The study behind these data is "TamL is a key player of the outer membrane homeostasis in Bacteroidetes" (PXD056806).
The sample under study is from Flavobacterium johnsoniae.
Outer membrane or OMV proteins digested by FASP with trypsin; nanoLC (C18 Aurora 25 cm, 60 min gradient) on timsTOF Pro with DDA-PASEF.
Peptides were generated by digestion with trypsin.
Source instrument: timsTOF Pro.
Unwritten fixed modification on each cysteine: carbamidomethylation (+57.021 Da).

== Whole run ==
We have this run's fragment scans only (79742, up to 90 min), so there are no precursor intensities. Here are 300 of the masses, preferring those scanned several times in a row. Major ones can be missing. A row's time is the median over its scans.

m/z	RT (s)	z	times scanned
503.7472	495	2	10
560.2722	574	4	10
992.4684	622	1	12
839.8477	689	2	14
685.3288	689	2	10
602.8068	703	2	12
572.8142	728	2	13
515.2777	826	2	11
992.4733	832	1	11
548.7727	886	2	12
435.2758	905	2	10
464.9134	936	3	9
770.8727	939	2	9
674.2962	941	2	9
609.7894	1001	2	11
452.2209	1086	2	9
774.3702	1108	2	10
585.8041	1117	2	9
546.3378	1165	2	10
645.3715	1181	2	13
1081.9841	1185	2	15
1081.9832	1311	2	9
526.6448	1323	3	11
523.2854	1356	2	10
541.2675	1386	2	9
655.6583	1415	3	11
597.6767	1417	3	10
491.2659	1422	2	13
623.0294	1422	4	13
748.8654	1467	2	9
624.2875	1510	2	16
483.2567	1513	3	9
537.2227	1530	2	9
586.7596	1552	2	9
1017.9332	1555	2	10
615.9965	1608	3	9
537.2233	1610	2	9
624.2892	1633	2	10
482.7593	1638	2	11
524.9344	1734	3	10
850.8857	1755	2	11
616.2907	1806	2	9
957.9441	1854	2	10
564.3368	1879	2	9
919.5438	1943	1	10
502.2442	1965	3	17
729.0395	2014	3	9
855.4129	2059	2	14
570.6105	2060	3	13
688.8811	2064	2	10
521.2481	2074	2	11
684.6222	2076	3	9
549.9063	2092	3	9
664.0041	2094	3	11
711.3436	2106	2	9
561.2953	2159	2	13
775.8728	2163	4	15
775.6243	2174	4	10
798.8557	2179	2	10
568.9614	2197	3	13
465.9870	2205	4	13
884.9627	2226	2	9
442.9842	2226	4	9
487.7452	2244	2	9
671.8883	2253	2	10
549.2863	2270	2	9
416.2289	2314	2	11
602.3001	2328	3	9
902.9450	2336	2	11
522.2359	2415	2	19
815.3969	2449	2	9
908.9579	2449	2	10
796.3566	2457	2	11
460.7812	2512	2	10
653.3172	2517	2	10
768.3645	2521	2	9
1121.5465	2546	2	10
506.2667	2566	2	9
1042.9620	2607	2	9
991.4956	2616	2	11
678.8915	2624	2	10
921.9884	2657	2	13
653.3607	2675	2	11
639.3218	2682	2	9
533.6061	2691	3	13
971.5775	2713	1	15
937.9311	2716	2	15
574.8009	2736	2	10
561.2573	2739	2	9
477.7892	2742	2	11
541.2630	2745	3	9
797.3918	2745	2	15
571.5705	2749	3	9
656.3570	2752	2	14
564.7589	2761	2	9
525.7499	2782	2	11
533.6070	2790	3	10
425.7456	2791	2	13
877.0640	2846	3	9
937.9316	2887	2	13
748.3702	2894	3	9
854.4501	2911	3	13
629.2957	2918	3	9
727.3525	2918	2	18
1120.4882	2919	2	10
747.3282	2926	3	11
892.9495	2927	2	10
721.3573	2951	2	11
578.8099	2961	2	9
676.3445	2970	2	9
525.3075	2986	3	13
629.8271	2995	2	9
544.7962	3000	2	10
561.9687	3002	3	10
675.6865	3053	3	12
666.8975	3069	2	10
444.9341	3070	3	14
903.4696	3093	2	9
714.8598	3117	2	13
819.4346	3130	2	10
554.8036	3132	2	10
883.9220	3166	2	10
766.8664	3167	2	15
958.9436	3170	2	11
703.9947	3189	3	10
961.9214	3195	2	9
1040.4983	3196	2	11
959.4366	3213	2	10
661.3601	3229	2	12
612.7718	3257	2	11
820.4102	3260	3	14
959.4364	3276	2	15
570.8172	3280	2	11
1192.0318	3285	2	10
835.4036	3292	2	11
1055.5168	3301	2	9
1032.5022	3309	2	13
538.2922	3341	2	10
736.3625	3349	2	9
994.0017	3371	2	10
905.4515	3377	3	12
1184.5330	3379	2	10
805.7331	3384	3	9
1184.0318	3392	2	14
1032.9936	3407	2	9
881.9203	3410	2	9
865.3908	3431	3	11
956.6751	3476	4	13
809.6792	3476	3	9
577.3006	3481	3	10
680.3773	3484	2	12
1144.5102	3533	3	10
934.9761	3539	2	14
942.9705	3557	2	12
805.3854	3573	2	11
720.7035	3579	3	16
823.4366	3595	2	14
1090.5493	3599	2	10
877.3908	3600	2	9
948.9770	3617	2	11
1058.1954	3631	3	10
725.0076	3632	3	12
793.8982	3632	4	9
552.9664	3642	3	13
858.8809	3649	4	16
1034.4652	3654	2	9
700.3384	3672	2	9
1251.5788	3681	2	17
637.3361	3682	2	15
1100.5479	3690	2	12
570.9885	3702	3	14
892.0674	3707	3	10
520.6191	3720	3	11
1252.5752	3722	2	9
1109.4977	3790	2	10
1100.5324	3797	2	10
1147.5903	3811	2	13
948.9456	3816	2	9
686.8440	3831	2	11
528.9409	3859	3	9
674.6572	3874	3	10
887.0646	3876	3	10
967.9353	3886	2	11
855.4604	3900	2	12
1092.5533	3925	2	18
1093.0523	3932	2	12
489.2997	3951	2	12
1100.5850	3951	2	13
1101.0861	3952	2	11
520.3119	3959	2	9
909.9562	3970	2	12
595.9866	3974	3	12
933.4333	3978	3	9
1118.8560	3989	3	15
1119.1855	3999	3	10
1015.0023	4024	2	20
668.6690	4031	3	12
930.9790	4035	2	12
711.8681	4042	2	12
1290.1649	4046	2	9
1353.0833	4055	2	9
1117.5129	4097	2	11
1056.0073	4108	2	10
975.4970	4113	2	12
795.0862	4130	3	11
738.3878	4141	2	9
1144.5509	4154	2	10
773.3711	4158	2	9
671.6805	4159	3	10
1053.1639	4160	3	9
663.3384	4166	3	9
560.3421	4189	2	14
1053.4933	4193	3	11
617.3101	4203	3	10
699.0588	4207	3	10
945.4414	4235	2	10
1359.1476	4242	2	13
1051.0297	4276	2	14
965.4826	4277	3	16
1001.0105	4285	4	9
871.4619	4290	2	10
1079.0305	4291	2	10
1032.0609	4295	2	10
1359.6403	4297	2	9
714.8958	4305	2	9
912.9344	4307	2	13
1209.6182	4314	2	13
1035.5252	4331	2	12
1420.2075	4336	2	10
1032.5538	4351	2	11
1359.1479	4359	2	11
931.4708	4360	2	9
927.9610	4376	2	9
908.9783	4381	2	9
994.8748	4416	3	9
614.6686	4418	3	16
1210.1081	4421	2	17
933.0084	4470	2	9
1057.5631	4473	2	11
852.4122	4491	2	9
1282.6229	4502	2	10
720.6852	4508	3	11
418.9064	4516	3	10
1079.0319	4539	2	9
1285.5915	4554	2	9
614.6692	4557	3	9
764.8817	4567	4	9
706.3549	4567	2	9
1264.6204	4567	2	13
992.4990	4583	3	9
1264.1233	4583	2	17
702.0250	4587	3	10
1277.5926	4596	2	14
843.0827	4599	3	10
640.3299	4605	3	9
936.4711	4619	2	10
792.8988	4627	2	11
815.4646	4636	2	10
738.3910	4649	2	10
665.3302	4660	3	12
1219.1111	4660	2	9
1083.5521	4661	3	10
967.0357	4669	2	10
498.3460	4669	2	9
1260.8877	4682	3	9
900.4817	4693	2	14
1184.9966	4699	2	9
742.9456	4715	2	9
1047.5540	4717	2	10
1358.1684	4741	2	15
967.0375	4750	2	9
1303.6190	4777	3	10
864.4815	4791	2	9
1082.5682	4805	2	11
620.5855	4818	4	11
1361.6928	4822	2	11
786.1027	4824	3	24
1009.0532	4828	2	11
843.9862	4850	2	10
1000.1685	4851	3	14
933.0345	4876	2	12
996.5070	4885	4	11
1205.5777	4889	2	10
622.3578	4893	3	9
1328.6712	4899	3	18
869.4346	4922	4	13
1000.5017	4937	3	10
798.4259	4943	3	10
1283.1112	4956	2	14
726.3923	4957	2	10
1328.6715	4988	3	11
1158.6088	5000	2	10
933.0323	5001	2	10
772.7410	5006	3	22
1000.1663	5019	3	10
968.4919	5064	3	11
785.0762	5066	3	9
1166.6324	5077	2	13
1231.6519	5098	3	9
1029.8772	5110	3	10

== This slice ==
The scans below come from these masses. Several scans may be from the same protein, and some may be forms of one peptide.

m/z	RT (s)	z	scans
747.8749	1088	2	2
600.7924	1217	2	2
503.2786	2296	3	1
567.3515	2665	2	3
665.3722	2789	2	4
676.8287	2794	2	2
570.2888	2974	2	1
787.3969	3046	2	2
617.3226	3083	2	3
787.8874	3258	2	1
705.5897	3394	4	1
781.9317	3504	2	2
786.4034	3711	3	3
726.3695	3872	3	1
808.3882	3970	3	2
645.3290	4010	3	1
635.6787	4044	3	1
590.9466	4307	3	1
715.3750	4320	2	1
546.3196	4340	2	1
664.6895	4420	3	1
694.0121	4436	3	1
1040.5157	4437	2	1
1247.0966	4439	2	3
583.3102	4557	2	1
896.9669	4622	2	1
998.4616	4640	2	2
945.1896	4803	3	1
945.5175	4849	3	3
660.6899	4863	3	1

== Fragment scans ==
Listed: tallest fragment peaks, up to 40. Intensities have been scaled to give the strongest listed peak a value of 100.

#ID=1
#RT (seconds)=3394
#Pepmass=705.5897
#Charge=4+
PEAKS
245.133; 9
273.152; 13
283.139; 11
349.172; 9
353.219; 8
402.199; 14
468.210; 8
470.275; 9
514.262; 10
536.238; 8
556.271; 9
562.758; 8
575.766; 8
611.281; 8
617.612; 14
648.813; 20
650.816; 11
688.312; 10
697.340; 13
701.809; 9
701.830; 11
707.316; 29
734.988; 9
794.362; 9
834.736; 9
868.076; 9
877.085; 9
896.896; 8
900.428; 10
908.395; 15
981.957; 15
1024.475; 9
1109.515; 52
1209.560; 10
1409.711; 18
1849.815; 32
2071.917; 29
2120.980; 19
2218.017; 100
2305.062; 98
Matches: {"NSVTLSPGTLGLSDKDYYNSDDKDSK": "90%"}
Peak identities:
  2218.017 y20
  2305.062 y21
  1109.515 y20^2
  1849.815 y16
  707.316 y6
  2120.980 y19
  908.395 y8
  981.957 y17^2
  402.199 b4
  273.152 a3
  283.139 b3-H2O
  1209.560 y22^2
  794.362 y7
  349.172 y3
  896.896 y15^2
  536.238 y9^2

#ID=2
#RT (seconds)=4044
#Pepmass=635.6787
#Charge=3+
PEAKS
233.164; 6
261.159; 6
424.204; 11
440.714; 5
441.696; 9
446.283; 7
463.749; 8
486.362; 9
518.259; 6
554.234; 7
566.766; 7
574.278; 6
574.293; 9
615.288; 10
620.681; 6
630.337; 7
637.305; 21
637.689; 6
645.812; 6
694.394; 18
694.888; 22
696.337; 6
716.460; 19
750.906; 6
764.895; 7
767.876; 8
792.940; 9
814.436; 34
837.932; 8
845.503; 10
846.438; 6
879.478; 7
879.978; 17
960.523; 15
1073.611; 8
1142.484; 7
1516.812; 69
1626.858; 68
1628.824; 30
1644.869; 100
Matches: {"FLQEGEKLDETELLIK": "99%"}
Peak identities:
  1644.869 y14
  1516.812 y13
  1626.858 y14-H2O
  814.436 y14-NH3^2
  1628.824 b14-NH3
  637.305 b11-NH3^2
  716.460 y6
  694.394 y12^2
  879.978 b15^2
  960.523 y8
  845.503 y7
  486.362 y4
  1073.611 y9
  879.478 y15^2
  233.164 a2
  645.812 b11^2
  261.159 b2
  518.259 b4

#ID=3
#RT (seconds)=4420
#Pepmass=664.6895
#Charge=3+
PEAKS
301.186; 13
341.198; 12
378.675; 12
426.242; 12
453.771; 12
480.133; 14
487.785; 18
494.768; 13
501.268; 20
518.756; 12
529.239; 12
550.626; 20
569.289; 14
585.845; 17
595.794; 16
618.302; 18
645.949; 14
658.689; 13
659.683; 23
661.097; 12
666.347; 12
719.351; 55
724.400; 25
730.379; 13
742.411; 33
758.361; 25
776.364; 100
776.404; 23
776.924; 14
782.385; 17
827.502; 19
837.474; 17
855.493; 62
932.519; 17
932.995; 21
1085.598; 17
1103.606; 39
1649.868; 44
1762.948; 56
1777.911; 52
Matches: {"AKEVVNTIFTIGTQEWR": "90%"}
Peak identities:
  776.364 y6
  855.493 b8
  719.351 y5
  1103.606 b10
  742.411 b7
  724.400 b7-H2O
  758.361 y6-H2O
  827.502 a8
  618.302 y4
  837.474 b8-H2O
  1085.598 b10-H2O
  569.289 y9^2
  658.689 p-H2O^3
  301.186 a3

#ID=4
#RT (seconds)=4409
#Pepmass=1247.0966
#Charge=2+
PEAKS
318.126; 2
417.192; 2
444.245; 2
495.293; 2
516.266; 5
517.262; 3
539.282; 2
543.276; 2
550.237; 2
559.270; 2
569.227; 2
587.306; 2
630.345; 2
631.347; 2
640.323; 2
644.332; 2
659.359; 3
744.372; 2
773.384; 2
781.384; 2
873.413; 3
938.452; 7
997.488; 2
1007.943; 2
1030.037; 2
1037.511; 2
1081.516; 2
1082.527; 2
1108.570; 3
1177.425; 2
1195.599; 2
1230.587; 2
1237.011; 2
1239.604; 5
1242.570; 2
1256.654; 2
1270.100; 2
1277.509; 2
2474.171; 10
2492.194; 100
Matches: {"VTTDVAANTSNYFAVTGDNGSLFK selected as M+1": "40%", "VTTDVAANTSN(+0.98)YFAVTGDNGSLFK": "35%", "VTTDVAAN(+0.98)TSNYFAVTGDNGSLFK": "15%", "something unlisted": "10%"}
Peak identities (top candidate):
  2492.194 p
  938.452 y9
  516.266 b5
  1108.570 y11
  417.192 b4
  1037.511 y10
  587.306 b6
  640.323 b7-H2O

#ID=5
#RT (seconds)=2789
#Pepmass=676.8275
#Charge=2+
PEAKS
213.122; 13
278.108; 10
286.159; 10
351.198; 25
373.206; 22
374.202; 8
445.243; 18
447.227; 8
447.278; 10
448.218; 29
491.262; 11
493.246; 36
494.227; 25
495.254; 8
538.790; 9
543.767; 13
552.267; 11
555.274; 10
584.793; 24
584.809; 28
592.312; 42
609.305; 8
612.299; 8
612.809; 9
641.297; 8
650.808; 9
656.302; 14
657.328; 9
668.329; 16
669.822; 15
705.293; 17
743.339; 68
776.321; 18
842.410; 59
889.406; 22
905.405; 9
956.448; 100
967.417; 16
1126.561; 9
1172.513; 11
Matches: {"EPGINVSYMNTK": "99%"}
Peak identities:
  956.448 y8
  743.339 y6
  842.410 y7
  592.312 b6-H2O
  493.246 y4
  494.227 b5-NH3
  668.329 p-NH3^2
  656.302 y5
  555.274 y10-NH3^2
  1126.561 y10
  612.299 y11^2

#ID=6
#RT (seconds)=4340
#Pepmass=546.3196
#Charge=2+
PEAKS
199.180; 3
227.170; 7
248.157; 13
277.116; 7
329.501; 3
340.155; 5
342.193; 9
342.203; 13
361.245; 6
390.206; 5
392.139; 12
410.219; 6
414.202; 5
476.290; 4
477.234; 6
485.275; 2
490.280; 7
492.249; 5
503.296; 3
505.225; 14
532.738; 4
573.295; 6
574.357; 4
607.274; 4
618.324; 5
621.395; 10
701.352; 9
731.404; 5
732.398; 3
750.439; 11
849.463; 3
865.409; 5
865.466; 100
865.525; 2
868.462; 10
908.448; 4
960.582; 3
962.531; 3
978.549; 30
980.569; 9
Matches: {"LLDEFILTK": "99%"}
Peak identities:
  865.466 y7
  978.549 y8
  505.225 int LDEF
  248.157 y2
  342.203 b3
  750.439 y6
  621.395 y5
  277.116 int EF
  361.245 y3
  618.324 b5
  731.404 b6
  199.180 a2

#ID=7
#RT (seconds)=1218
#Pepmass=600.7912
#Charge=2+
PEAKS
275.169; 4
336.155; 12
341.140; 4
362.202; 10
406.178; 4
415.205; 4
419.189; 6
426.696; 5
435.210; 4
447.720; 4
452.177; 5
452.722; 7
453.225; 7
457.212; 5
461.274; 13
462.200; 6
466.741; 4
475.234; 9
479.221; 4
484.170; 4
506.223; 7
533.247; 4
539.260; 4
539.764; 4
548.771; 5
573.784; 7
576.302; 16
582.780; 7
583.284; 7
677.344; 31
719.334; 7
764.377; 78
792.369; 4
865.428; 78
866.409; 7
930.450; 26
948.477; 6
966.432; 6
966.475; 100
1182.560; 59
Matches: {"SFTTSTDVSGAK": "99%"}
Peak identities:
  966.475 y10
  764.377 y8
  865.428 y9
  677.344 y7
  576.302 y6
  461.274 y5
  336.155 b3
  362.202 y4
  475.234 y10-NH3^2
  506.223 b5-H2O
  419.189 b4-H2O
  948.477 y10-H2O
  548.771 y11-NH3^2
  275.169 y3

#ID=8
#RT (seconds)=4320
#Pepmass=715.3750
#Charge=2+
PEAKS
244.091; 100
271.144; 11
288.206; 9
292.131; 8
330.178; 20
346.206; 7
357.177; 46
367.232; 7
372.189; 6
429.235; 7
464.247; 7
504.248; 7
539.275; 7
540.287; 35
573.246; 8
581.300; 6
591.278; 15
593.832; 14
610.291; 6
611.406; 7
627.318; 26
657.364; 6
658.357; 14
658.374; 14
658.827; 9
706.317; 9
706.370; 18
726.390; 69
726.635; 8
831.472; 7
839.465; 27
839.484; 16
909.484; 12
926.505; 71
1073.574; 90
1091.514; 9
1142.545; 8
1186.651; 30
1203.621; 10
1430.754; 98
Matches: {"DQLFSIVSHDLR": "99%"}
Peak identities:
  244.091 b2
  1073.574 y9
  926.505 y8
  726.390 y6
  357.177 b3
  540.287 y4
  1186.651 y10
  839.465 y7
  627.318 y5
  706.370 p-H2O^2
  591.278 b5
  593.832 y10^2
  909.484 y8-NH3
  288.206 y2
  1142.545 b10
  504.248 b4
  610.291 y5-NH3

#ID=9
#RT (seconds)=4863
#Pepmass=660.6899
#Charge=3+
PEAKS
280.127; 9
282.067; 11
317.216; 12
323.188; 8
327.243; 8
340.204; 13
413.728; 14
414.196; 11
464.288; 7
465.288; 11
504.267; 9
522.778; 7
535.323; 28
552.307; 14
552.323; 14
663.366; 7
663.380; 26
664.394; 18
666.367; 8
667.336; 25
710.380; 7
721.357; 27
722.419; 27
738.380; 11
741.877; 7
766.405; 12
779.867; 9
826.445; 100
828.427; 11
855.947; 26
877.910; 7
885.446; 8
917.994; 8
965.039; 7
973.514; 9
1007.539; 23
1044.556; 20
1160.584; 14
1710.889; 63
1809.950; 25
Matches: {"AVVPIQNVDAFYQAFGIK": "99%"}
Peak identities:
  826.445 y7
  1710.889 y15
  535.323 y5
  722.419 b7
  663.380 y6
  855.947 y15^2
  1809.950 y16
  667.336 int PIQNVD
  1007.539 b10
  1044.556 y9
  413.728 y7^2
  317.216 y3
  973.514 y8
  522.778 y9^2
  741.877 y13-H2O^2
  464.288 y4

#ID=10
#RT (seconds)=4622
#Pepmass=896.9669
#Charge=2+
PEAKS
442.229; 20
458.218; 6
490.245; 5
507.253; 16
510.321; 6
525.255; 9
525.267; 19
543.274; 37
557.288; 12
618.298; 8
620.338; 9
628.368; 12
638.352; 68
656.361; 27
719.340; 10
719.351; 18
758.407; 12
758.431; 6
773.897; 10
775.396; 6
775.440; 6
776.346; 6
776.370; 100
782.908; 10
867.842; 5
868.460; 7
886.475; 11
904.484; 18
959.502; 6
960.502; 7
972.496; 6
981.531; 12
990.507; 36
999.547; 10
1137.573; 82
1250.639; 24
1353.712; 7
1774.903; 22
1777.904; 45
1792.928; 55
Against scan 3, the neutral mass is about 199.13 Da lighter. The peaks in common include that scan's y4, y5 and y6. Shifted by that mass: that scan's b7 to 543.274 (b5 here), b8 to 656.361 (b6 here), b10 to 904.484 (b8 here).
Matches: {"EVVNTIFTIGTQEWR": "99%"}
Peak identities:
  776.370 y6
  1137.573 y9
  638.352 b6-H2O
  1792.928 p
  543.274 b5
  990.507 y8
  656.361 b6
  1250.639 y10
  442.229 b4
  525.267 b5-H2O
  719.351 y5
  904.484 b8
  628.368 a6
  886.475 b8-H2O
  773.897 y13-H2O^2
  782.908 y13^2
  999.547 b9-H2O
  618.298 y4
  972.496 y8-H2O
  490.245 y3

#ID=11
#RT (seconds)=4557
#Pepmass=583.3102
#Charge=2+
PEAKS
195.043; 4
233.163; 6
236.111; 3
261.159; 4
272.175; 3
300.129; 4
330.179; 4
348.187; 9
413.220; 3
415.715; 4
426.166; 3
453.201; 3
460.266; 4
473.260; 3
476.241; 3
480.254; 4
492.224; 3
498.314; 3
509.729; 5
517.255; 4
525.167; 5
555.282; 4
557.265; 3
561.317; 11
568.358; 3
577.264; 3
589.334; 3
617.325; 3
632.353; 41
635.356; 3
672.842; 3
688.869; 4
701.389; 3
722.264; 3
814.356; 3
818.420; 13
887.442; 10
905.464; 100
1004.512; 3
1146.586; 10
Matches: {"FISWATVWR": "99%"}
Peak identities:
  905.464 y7
  632.353 y5
  818.420 y6
  561.317 y4
  887.442 y7-H2O
  348.187 b3
  233.163 a2
  460.266 y3
  330.179 b3-H2O
  261.159 b2

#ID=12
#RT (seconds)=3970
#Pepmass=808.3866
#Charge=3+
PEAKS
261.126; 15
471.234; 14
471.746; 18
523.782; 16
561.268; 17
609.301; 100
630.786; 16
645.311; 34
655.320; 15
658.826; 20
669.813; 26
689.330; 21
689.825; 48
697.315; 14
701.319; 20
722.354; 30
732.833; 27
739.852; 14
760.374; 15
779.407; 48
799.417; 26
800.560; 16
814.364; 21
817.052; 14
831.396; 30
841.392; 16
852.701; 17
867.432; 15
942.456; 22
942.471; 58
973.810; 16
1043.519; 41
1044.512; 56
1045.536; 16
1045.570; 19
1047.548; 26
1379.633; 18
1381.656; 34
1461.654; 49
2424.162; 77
Matches: {"MEKPNTTFASCLTYGLYNQGK": "90%"}
Peak identities:
  609.301 y5
  942.471 y8
  779.407 y7
  1043.519 y9
  732.833 b13-NH3^2
  814.364 b14-NH3^2
  658.826 y11^2
  561.268 int PNTTF

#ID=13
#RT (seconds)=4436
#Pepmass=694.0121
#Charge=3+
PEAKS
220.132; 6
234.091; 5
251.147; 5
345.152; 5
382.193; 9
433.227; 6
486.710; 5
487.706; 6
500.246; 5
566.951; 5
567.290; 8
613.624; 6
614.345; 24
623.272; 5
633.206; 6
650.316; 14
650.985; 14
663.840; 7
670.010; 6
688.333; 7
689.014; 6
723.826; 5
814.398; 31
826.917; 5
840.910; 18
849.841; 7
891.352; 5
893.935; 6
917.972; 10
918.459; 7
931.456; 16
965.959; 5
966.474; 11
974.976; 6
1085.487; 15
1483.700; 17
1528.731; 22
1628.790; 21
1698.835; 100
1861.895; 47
Matches: {"LHYNDVDDLKLSDVAYSL": "99%"}
Peak identities:
  1698.835 b15
  1861.895 b16
  814.398 b14^2
  1528.731 b13
  840.910 b15-H2O^2
  931.456 b16^2
  1085.487 b9
  966.474 b17-NH3^2
  382.193 y3
  688.333 p-NH3^3
  663.840 b11^2
  974.976 b17^2
  486.710 b8^2
  251.147 b2
  965.959 b17-H2O^2

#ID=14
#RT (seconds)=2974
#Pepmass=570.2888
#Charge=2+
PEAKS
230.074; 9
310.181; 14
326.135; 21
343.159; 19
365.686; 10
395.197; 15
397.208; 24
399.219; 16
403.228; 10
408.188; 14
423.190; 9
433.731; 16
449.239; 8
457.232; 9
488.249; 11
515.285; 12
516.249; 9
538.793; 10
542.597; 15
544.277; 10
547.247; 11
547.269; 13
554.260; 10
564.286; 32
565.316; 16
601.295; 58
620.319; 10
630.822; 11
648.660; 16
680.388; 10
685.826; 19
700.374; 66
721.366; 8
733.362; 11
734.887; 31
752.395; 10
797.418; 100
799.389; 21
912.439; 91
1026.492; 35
Matches: {"LNDPVGFSYK": "99%"}
Peak identities:
  797.418 y7
  912.439 y8
  700.374 y6
  601.295 y5
  1026.492 y9
  397.208 y3
  326.135 b3-NH3
  343.159 b3
  399.219 y7^2
  310.181 y2
  488.249 int PVGFS
  544.277 y4
  423.190 b4-NH3

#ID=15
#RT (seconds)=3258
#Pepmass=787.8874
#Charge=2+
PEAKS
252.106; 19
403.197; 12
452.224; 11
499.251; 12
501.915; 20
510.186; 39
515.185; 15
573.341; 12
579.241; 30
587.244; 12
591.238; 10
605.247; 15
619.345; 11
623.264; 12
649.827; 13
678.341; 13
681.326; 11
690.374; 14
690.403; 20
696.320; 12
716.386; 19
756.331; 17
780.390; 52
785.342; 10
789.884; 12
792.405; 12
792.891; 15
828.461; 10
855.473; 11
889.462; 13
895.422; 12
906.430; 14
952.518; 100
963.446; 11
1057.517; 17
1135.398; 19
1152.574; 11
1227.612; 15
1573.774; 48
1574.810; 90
Matches: {"SSGN(+0.98)YIYVASGTGGLK": "65%", "something unlisted": "35%"}
Peak identities:
  952.518 y10
  510.186 b5
  690.374 y8
  623.264 b6
  619.345 y7

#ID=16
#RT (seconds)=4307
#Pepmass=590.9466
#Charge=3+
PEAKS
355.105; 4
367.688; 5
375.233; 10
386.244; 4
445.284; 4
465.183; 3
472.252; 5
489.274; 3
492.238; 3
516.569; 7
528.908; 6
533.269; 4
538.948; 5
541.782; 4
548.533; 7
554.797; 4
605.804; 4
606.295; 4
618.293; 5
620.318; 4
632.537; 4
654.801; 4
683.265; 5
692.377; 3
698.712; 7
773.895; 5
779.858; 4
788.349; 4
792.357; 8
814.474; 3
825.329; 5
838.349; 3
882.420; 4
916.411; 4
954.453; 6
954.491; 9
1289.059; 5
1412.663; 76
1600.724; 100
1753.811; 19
Matches: {"GIGMSDEKWFMNLSR": "90%"}
Peak identities:
  1600.724 y13
  1412.663 y11
  375.233 y3
  792.357 y13-NH3^2
  472.252 y4-NH3
  605.804 y9^2
  654.801 y10-NH3^2
  620.318 y5
  489.274 y4

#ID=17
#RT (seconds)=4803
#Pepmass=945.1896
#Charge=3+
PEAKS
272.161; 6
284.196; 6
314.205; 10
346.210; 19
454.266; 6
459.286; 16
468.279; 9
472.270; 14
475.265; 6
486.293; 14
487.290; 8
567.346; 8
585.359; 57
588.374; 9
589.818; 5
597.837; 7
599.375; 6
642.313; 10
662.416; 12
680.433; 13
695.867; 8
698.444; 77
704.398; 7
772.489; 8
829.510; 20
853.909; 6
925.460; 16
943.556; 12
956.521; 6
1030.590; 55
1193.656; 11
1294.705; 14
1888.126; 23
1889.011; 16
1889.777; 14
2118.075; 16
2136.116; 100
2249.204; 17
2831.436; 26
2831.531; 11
Matches: {"LVTSALIPNTDITSLTYSNGSLIIGAAK": "90%"}
Peak identities:
  2136.116 y21
  698.444 b7
  585.359 b6
  1030.590 y11
  829.510 y9
  346.210 y4
  2249.204 y22
  459.286 y5
  2118.075 y21-H2O
  472.270 b5
  1294.705 y13
  680.433 b7-H2O
  943.556 y10
  1193.656 y12
  642.313 int PNTDIT
  314.205 b3
  567.346 b6-H2O
  772.489 y8
  704.398 y14^2
  272.161 y3-NH3
  454.266 b5-H2O
  284.196 int IIG

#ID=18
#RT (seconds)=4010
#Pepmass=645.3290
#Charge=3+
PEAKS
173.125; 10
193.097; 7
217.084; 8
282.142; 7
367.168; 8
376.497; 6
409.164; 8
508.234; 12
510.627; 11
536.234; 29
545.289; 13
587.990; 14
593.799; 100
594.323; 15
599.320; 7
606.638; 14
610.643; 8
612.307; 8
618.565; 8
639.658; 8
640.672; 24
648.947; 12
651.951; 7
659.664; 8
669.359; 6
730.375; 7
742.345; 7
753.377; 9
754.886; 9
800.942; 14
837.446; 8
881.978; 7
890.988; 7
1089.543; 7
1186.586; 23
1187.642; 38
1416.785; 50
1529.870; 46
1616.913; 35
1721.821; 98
Matches: {"VISEGYVPPIHDFTMTK": "90%"}
Peak identities:
  593.799 y10^2
  1721.821 y15
  1186.586 y10
  753.377 y13^2
  612.307 y16^3
  639.658 p-NH3^3
  1089.543 y9
  730.375 b7-H2O
  742.345 y6

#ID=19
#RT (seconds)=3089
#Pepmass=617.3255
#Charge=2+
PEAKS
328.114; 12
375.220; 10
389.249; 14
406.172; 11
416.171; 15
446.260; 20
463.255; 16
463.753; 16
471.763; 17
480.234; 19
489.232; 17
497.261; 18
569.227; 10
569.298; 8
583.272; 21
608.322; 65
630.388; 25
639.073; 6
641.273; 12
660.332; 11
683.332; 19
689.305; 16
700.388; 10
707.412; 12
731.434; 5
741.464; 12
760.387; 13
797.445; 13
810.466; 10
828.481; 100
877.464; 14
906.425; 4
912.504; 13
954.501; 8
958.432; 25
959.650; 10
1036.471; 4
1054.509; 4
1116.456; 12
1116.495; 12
Matches: {"QYNPTAIADLK": "99%"}
Peak identities:
  828.481 y8
  608.322 p-H2O^2
  630.388 y6
  446.260 y4
  471.763 y9^2
  463.255 y9-NH3^2
  463.753 y9-NH3^2 13C
  406.172 b3
  810.466 y8-H2O
  375.220 y3
  731.434 y7

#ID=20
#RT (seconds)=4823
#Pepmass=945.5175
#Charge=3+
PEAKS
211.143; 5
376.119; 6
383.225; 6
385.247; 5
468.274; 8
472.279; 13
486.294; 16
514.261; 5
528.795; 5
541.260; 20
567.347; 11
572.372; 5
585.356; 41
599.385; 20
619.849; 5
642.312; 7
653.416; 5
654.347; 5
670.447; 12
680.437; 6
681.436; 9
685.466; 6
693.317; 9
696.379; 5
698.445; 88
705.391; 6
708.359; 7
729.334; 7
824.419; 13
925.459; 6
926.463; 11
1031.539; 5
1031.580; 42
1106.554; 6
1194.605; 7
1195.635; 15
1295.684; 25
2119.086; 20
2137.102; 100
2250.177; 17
Compared with scan 17, this peptide measures about 0.98 Da heavier. Recurring here: scan 17's b5, b6 and b7. Shifted by that mass: scan 17's y11 to 1031.580, y13 to 1295.684, y21 to 2137.102, y22 to 2250.177.
Matches: {"LVTSALIPNTDITSLTYSN(+0.98)GSLIIGAAK": "80%", "something unlisted": "20%"}
Peak identities:
  2137.102 y21
  698.445 b7
  1031.580 y11
  585.356 b6
  1295.684 y13
  2119.086 y21-H2O
  541.260 int PNTDI
  2250.177 y22
  472.279 b5
  670.447 a7
  567.347 b6-H2O
  642.312 int PNTDIT
  383.225 b4-H2O
  680.437 b7-H2O
  685.466 y7
  211.143 int IP
  385.247 int SALI
  572.372 y6
  696.379 y14-NH3^2

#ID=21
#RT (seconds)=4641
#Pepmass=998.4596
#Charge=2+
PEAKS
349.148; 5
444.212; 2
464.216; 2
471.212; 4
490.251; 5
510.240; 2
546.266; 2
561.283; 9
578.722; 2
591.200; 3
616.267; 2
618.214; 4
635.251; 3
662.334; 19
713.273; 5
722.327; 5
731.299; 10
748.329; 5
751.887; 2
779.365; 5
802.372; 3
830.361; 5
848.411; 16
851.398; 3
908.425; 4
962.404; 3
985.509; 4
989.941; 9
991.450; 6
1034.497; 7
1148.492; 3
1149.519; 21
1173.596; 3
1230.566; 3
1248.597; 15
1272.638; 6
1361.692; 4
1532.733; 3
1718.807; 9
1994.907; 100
Matches: {"YNADGNLVDWWTADDLK": "99%"}
Peak identities:
  1149.519 y9
  662.334 y6
  848.411 y7
  1248.597 y10
  731.299 b7-NH3
  989.941 p-NH3^2
  1718.807 y15
  561.283 y5
  1034.497 y8
  349.148 b3
  748.329 b7
  490.251 y4
  830.361 b8-NH3
  908.425 y16-NH3^2
  618.214 b6-NH3
  1361.692 y11
  1148.492 b10
  635.251 b6
  851.398 y15-NH3^2
  1230.566 y10-H2O
  962.404 b9
  1532.733 y13

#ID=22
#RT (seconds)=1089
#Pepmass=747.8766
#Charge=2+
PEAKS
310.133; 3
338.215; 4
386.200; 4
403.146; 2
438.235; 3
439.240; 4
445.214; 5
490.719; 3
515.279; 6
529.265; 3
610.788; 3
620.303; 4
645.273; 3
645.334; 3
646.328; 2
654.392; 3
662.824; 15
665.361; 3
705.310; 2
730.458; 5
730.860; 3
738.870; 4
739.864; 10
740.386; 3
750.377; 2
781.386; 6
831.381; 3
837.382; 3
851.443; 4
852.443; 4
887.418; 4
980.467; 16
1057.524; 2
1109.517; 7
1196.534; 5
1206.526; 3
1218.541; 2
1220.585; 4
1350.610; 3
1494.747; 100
Matches: {"KGLSEKGIGM(+15.99)SDEK": "60%", "something unlisted": "40%"}
Peak identities:
  1494.747 p
  980.467 y9
  1109.517 y10
  515.279 b5
  1196.534 y11
  738.870 p-H2O^2

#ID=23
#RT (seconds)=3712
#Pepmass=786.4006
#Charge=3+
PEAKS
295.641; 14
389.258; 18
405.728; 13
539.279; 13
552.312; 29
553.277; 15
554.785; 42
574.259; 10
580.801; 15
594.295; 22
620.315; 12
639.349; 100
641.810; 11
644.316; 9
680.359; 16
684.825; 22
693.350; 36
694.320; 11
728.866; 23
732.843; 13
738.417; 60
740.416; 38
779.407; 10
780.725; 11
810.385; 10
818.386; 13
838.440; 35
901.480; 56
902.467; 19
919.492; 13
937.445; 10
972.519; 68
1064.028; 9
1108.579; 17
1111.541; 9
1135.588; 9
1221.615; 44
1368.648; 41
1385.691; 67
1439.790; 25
Matches: {"TLQASHVTVNGNYAYVSYITR": "90%"}
Peak identities:
  639.349 y5
  972.519 y8
  1385.691 b13
  738.417 y6
  901.480 y7
  554.785 b11^2
  1368.648 b13-NH3
  693.350 b13^2
  838.440 b8
  552.312 y4
  728.866 b14^2
  684.825 b13-NH3^2
  389.258 y3
  1108.579 b11
  919.492 b9-H2O
  620.315 b6-H2O
  780.725 p-NH3^3
  810.385 b15^2
  1135.588 y9

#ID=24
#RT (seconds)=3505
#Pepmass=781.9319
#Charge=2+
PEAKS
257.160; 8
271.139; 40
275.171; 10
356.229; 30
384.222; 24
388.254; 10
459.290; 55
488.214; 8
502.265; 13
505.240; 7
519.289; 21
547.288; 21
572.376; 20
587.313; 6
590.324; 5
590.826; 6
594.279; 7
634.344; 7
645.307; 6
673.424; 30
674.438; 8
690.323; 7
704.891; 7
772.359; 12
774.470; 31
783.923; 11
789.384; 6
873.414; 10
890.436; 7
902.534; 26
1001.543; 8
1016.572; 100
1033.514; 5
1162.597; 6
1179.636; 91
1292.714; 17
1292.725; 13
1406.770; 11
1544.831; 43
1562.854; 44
Matches: {"GVNIYNQTTLALQK": "99%"}
Peak identities:
  1016.572 y9
  1179.636 y10
  459.290 y4
  1562.854 p
  271.139 b3
  774.470 y7
  673.424 y6
  356.229 a4
  902.534 y8
  384.222 b4
  547.288 b5
  519.289 a5
  572.376 y5
  1292.725 y11
  772.359 b7-NH3
  1406.770 y12
  873.414 b8-NH3
  275.171 y2
  388.254 y3
  257.160 y2-H2O
  890.436 b8
  505.240 int NIYN
  1162.597 y10-NH3
  789.384 b7
  590.826 y10^2 13C
  590.324 y10^2

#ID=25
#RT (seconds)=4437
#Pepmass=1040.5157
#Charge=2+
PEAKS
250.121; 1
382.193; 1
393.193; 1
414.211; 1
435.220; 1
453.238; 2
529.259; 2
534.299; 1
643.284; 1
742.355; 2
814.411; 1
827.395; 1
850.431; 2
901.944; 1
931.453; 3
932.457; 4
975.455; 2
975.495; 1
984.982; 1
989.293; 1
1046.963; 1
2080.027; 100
The same neutral mass as scan 13, at another charge and at about the same time. Shared peaks include that scan's b14^2, b16^2 and y3.
Matches: {"LHYNDVDDLKLSDVAYSL": "90%"}
Peak identities:
  2080.027 p
  931.453 b16^2
  975.455 y17-NH3^2
  742.355 b6
  453.238 y4
  414.211 b3
  534.299 y5-H2O
  643.284 b5
  382.193 y3
  435.220 y4-H2O
  814.411 b14^2

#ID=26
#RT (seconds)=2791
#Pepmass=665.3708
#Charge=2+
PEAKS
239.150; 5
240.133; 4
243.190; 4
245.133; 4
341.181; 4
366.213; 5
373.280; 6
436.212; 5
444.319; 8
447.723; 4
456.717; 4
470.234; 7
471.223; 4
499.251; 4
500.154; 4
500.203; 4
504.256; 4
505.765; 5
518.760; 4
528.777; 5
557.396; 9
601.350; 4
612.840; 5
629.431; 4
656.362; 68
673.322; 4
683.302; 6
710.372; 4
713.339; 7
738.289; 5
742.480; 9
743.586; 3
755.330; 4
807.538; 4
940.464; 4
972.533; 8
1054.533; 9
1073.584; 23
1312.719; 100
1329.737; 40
Matches: {"QKTDDNALAILK": "99%"}
Peak identities:
  656.362 p-H2O^2
  1329.737 p
  1073.584 y10
  742.480 y7
  557.396 y5
  444.319 y4
  972.533 y9
  470.234 b9-H2O^2
  373.280 y3
  528.777 y10-NH3^2
  239.150 b2-H2O
  601.350 y11^2
  240.133 b2-NH3
  341.181 b3-NH3
  755.330 b7-H2O

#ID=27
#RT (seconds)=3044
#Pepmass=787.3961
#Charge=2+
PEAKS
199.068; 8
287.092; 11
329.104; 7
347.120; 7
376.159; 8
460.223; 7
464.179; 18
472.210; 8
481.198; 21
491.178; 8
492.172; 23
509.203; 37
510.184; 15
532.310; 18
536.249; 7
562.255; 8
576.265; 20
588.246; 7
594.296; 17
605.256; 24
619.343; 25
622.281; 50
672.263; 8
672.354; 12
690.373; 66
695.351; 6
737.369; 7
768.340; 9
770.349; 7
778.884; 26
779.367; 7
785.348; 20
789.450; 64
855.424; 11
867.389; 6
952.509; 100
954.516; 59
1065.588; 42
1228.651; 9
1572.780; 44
Matches: {"SSGNYIYVASGTGGLK": "90%"}
Peak identities:
  952.509 y10
  690.373 y8
  789.450 y9
  622.281 b6
  1065.588 y11
  509.203 b5
  778.884 p-NH3^2
  619.343 y7
  605.256 b6-NH3
  492.172 b5-NH3
  785.348 b7
  532.310 y6
  672.354 y8-H2O
  1228.651 y12
  329.104 b4-NH3
  867.389 b8-NH3

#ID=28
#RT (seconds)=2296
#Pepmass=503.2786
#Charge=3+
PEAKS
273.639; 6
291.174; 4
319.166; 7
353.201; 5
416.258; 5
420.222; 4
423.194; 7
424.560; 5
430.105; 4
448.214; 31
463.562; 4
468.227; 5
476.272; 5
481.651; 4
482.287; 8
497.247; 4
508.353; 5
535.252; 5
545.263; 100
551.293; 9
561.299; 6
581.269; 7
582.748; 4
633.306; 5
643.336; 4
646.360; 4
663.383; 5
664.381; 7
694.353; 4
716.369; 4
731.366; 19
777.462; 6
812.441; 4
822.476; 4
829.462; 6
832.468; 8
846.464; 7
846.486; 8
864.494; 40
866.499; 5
Matches: {"KGDHILLSVPESGR": "99%"}
Peak identities:
  545.263 y5
  864.494 b8
  448.214 y4
  731.366 y7
  551.293 b5
  482.287 b9^2
  846.486 b8-H2O
  664.381 b6
  777.462 b7
  646.360 b6-H2O

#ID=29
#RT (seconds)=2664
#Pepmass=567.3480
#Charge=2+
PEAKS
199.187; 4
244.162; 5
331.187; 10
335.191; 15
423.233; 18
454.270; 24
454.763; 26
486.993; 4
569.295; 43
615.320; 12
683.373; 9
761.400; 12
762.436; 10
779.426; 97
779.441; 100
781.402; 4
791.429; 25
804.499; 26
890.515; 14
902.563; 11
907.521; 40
Matches: {"LIKPLFSTSK": "90%"}
Peak identities:
  779.426 y7
  569.295 y5
  907.521 y8
  454.270 y8^2
  335.191 y3

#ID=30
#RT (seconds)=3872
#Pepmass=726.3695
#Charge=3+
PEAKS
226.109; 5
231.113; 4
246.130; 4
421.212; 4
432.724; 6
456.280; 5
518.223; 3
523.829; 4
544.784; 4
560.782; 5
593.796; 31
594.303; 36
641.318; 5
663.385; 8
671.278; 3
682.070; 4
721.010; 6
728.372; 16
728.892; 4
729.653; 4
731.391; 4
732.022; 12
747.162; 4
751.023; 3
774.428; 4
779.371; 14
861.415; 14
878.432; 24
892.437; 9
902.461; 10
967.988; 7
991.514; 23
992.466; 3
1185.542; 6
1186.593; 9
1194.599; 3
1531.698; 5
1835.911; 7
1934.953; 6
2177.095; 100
Matches: {"DKVISEGYVPPIHDFTMTK": "60%", "something unlisted": "40%"}
Peak identities:
  2177.095 p
  594.303 y10^2 13C
  593.796 y10^2
  991.514 b9
  861.415 y15^2
  1186.593 y10
  892.437 b8
  456.280 b4
  544.784 b10^2

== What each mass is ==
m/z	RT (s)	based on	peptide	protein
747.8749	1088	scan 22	KGLSEKGIGM(+15.99)SDEK (uncertain)	3-oxoacyl-[acyl-carrier-protein] synthase-3 (A0A1M6PZH4), if the peptide is right
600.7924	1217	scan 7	SFTTSTDVSGAK	LVIVD repeat protein (A5FFN4)
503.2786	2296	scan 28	KGDHILLSVPESGR	3-oxoacyl-[acyl-carrier-protein] synthase-3 (A0A1M6PZH4)
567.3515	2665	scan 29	LIKPLFSTSK	DoxX protein (A0A1M5M9B8)
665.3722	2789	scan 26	QKTDDNALAILK	PgPepO oligopeptidase peptidase family M13 (A5FLC8)
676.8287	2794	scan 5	EPGINVSYMNTK	PgPepO oligopeptidase peptidase family M13 (A5FLC8)
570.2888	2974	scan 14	LNDPVGFSYK	DoxX protein (A0A1M5M9B8)
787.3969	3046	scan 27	SSGNYIYVASGTGGLK	LVIVD repeat protein (A5FFN4)
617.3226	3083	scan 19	QYNPTAIADLK	PgPepO oligopeptidase peptidase family M13 (A5FLC8)
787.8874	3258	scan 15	SSGN(+0.98)YIYVASGTGGLK (uncertain)	LVIVD repeat protein (A5FFN4), if the peptide is right
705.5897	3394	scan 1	NSVTLSPGTLGLSDKDYYNSDDKDSK	PgPepO oligopeptidase peptidase family M13 (A5FLC8)
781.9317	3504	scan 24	GVNIYNQTTLALQK	LVIVD repeat protein (A5FFN4)
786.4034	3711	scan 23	TLQASHVTVNGNYAYVSYITR	LVIVD repeat protein (A5FFN4)
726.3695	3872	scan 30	DKVISEGYVPPIHDFTMTK (uncertain)	DoxX protein (A0A1M5M9B8), if the peptide is right
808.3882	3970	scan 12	MEKPNTTFASCLTYGLYNQGK	LVIVD repeat protein (A5FFN4)
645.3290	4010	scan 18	VISEGYVPPIHDFTMTK	DoxX protein (A0A1M5M9B8)
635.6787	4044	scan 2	FLQEGEKLDETELLIK	Tetratricopeptide TPR_2 repeat protein (A5FG56)
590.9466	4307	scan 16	GIGMSDEKWFMNLSR	3-oxoacyl-[acyl-carrier-protein] synthase-3 (A0A1M6PZH4)
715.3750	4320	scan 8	DQLFSIVSHDLR	histidine kinase (A0A1M5GP24)
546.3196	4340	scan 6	LLDEFILTK	3-oxoacyl-[acyl-carrier-protein] synthase-3 (A0A1M6PZH4)
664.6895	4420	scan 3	AKEVVNTIFTIGTQEWR	Hydrogenase expression/formation protein HypD (A5FCZ4)
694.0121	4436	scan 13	LHYNDVDDLKLSDVAYSL	DoxX protein (A0A1M5M9B8)
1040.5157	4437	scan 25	LHYNDVDDLKLSDVAYSL	DoxX protein (A0A1M5M9B8)
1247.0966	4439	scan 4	VTTDVAANTSNYFAVTGDNGSLFK selected as M+1 (modification uncertain)	LVIVD repeat protein (A5FFN4)
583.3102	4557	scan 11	FISWATVWR	PgPepO oligopeptidase peptidase family M13 (A5FLC8)
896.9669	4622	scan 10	EVVNTIFTIGTQEWR	Hydrogenase expression/formation protein HypD (A5FCZ4)
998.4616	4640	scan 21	YNADGNLVDWWTADDLK	PgPepO oligopeptidase peptidase family M13 (A5FLC8)
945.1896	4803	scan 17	LVTSALIPNTDITSLTYSNGSLIIGAAK	LVIVD repeat protein (A5FFN4)
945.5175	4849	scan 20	LVTSALIPNTDITSLTYSN(+0.98)GSLIIGAAK (uncertain)	LVIVD repeat protein (A5FFN4), if the peptide is right
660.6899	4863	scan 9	AVVPIQNVDAFYQAFGIK	PgPepO oligopeptidase peptidase family M13 (A5FLC8)

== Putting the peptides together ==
- Scans 1, 5, 9, 11, 19, 21 and 26: 7 peptides of PgPepO oligopeptidase peptidase family M13 (Fjoh_0959, A5FLC8). These scans cover residues 42-53, 89-100, 185-210, 264-274, 547-563, 633-641 and 665-682 of its 698 residues.
- Scans 3 and 10: 2 peptides of Hydrogenase expression/formation protein HypD (Fjoh_3912, A5FCZ4). These scans cover residues 258-274 of its 358 residues.
- Scans 4, 7, 12, 17, 23, 24 and 27: 7 peptides of LVIVD repeat protein (Fjoh_2960, A5FFN4). These scans cover residues 92-112, 133-160, 198-221, 256-281, 370-385 and 389-409 of its 540 residues. Scans 15 and 20 may belong here too.
- Scans 6, 16 and 28: 3 peptides of 3-oxoacyl-[acyl-carrier-protein] synthase-3 (SAMN05444388_101847, A0A1M6PZH4). These scans cover residues 264-272, 315-329 and 353-366 of its 377 residues. Scan 22 may belong here too.
- Scans 13, 14, 18, 25 and 29: 4 peptides of DoxX protein (SAMN05444388_10477, A0A1M5M9B8). These scans cover residues 25-34, 141-150, 238-254 and 356-373 of its 373 residues. Scan 30 may belong here too.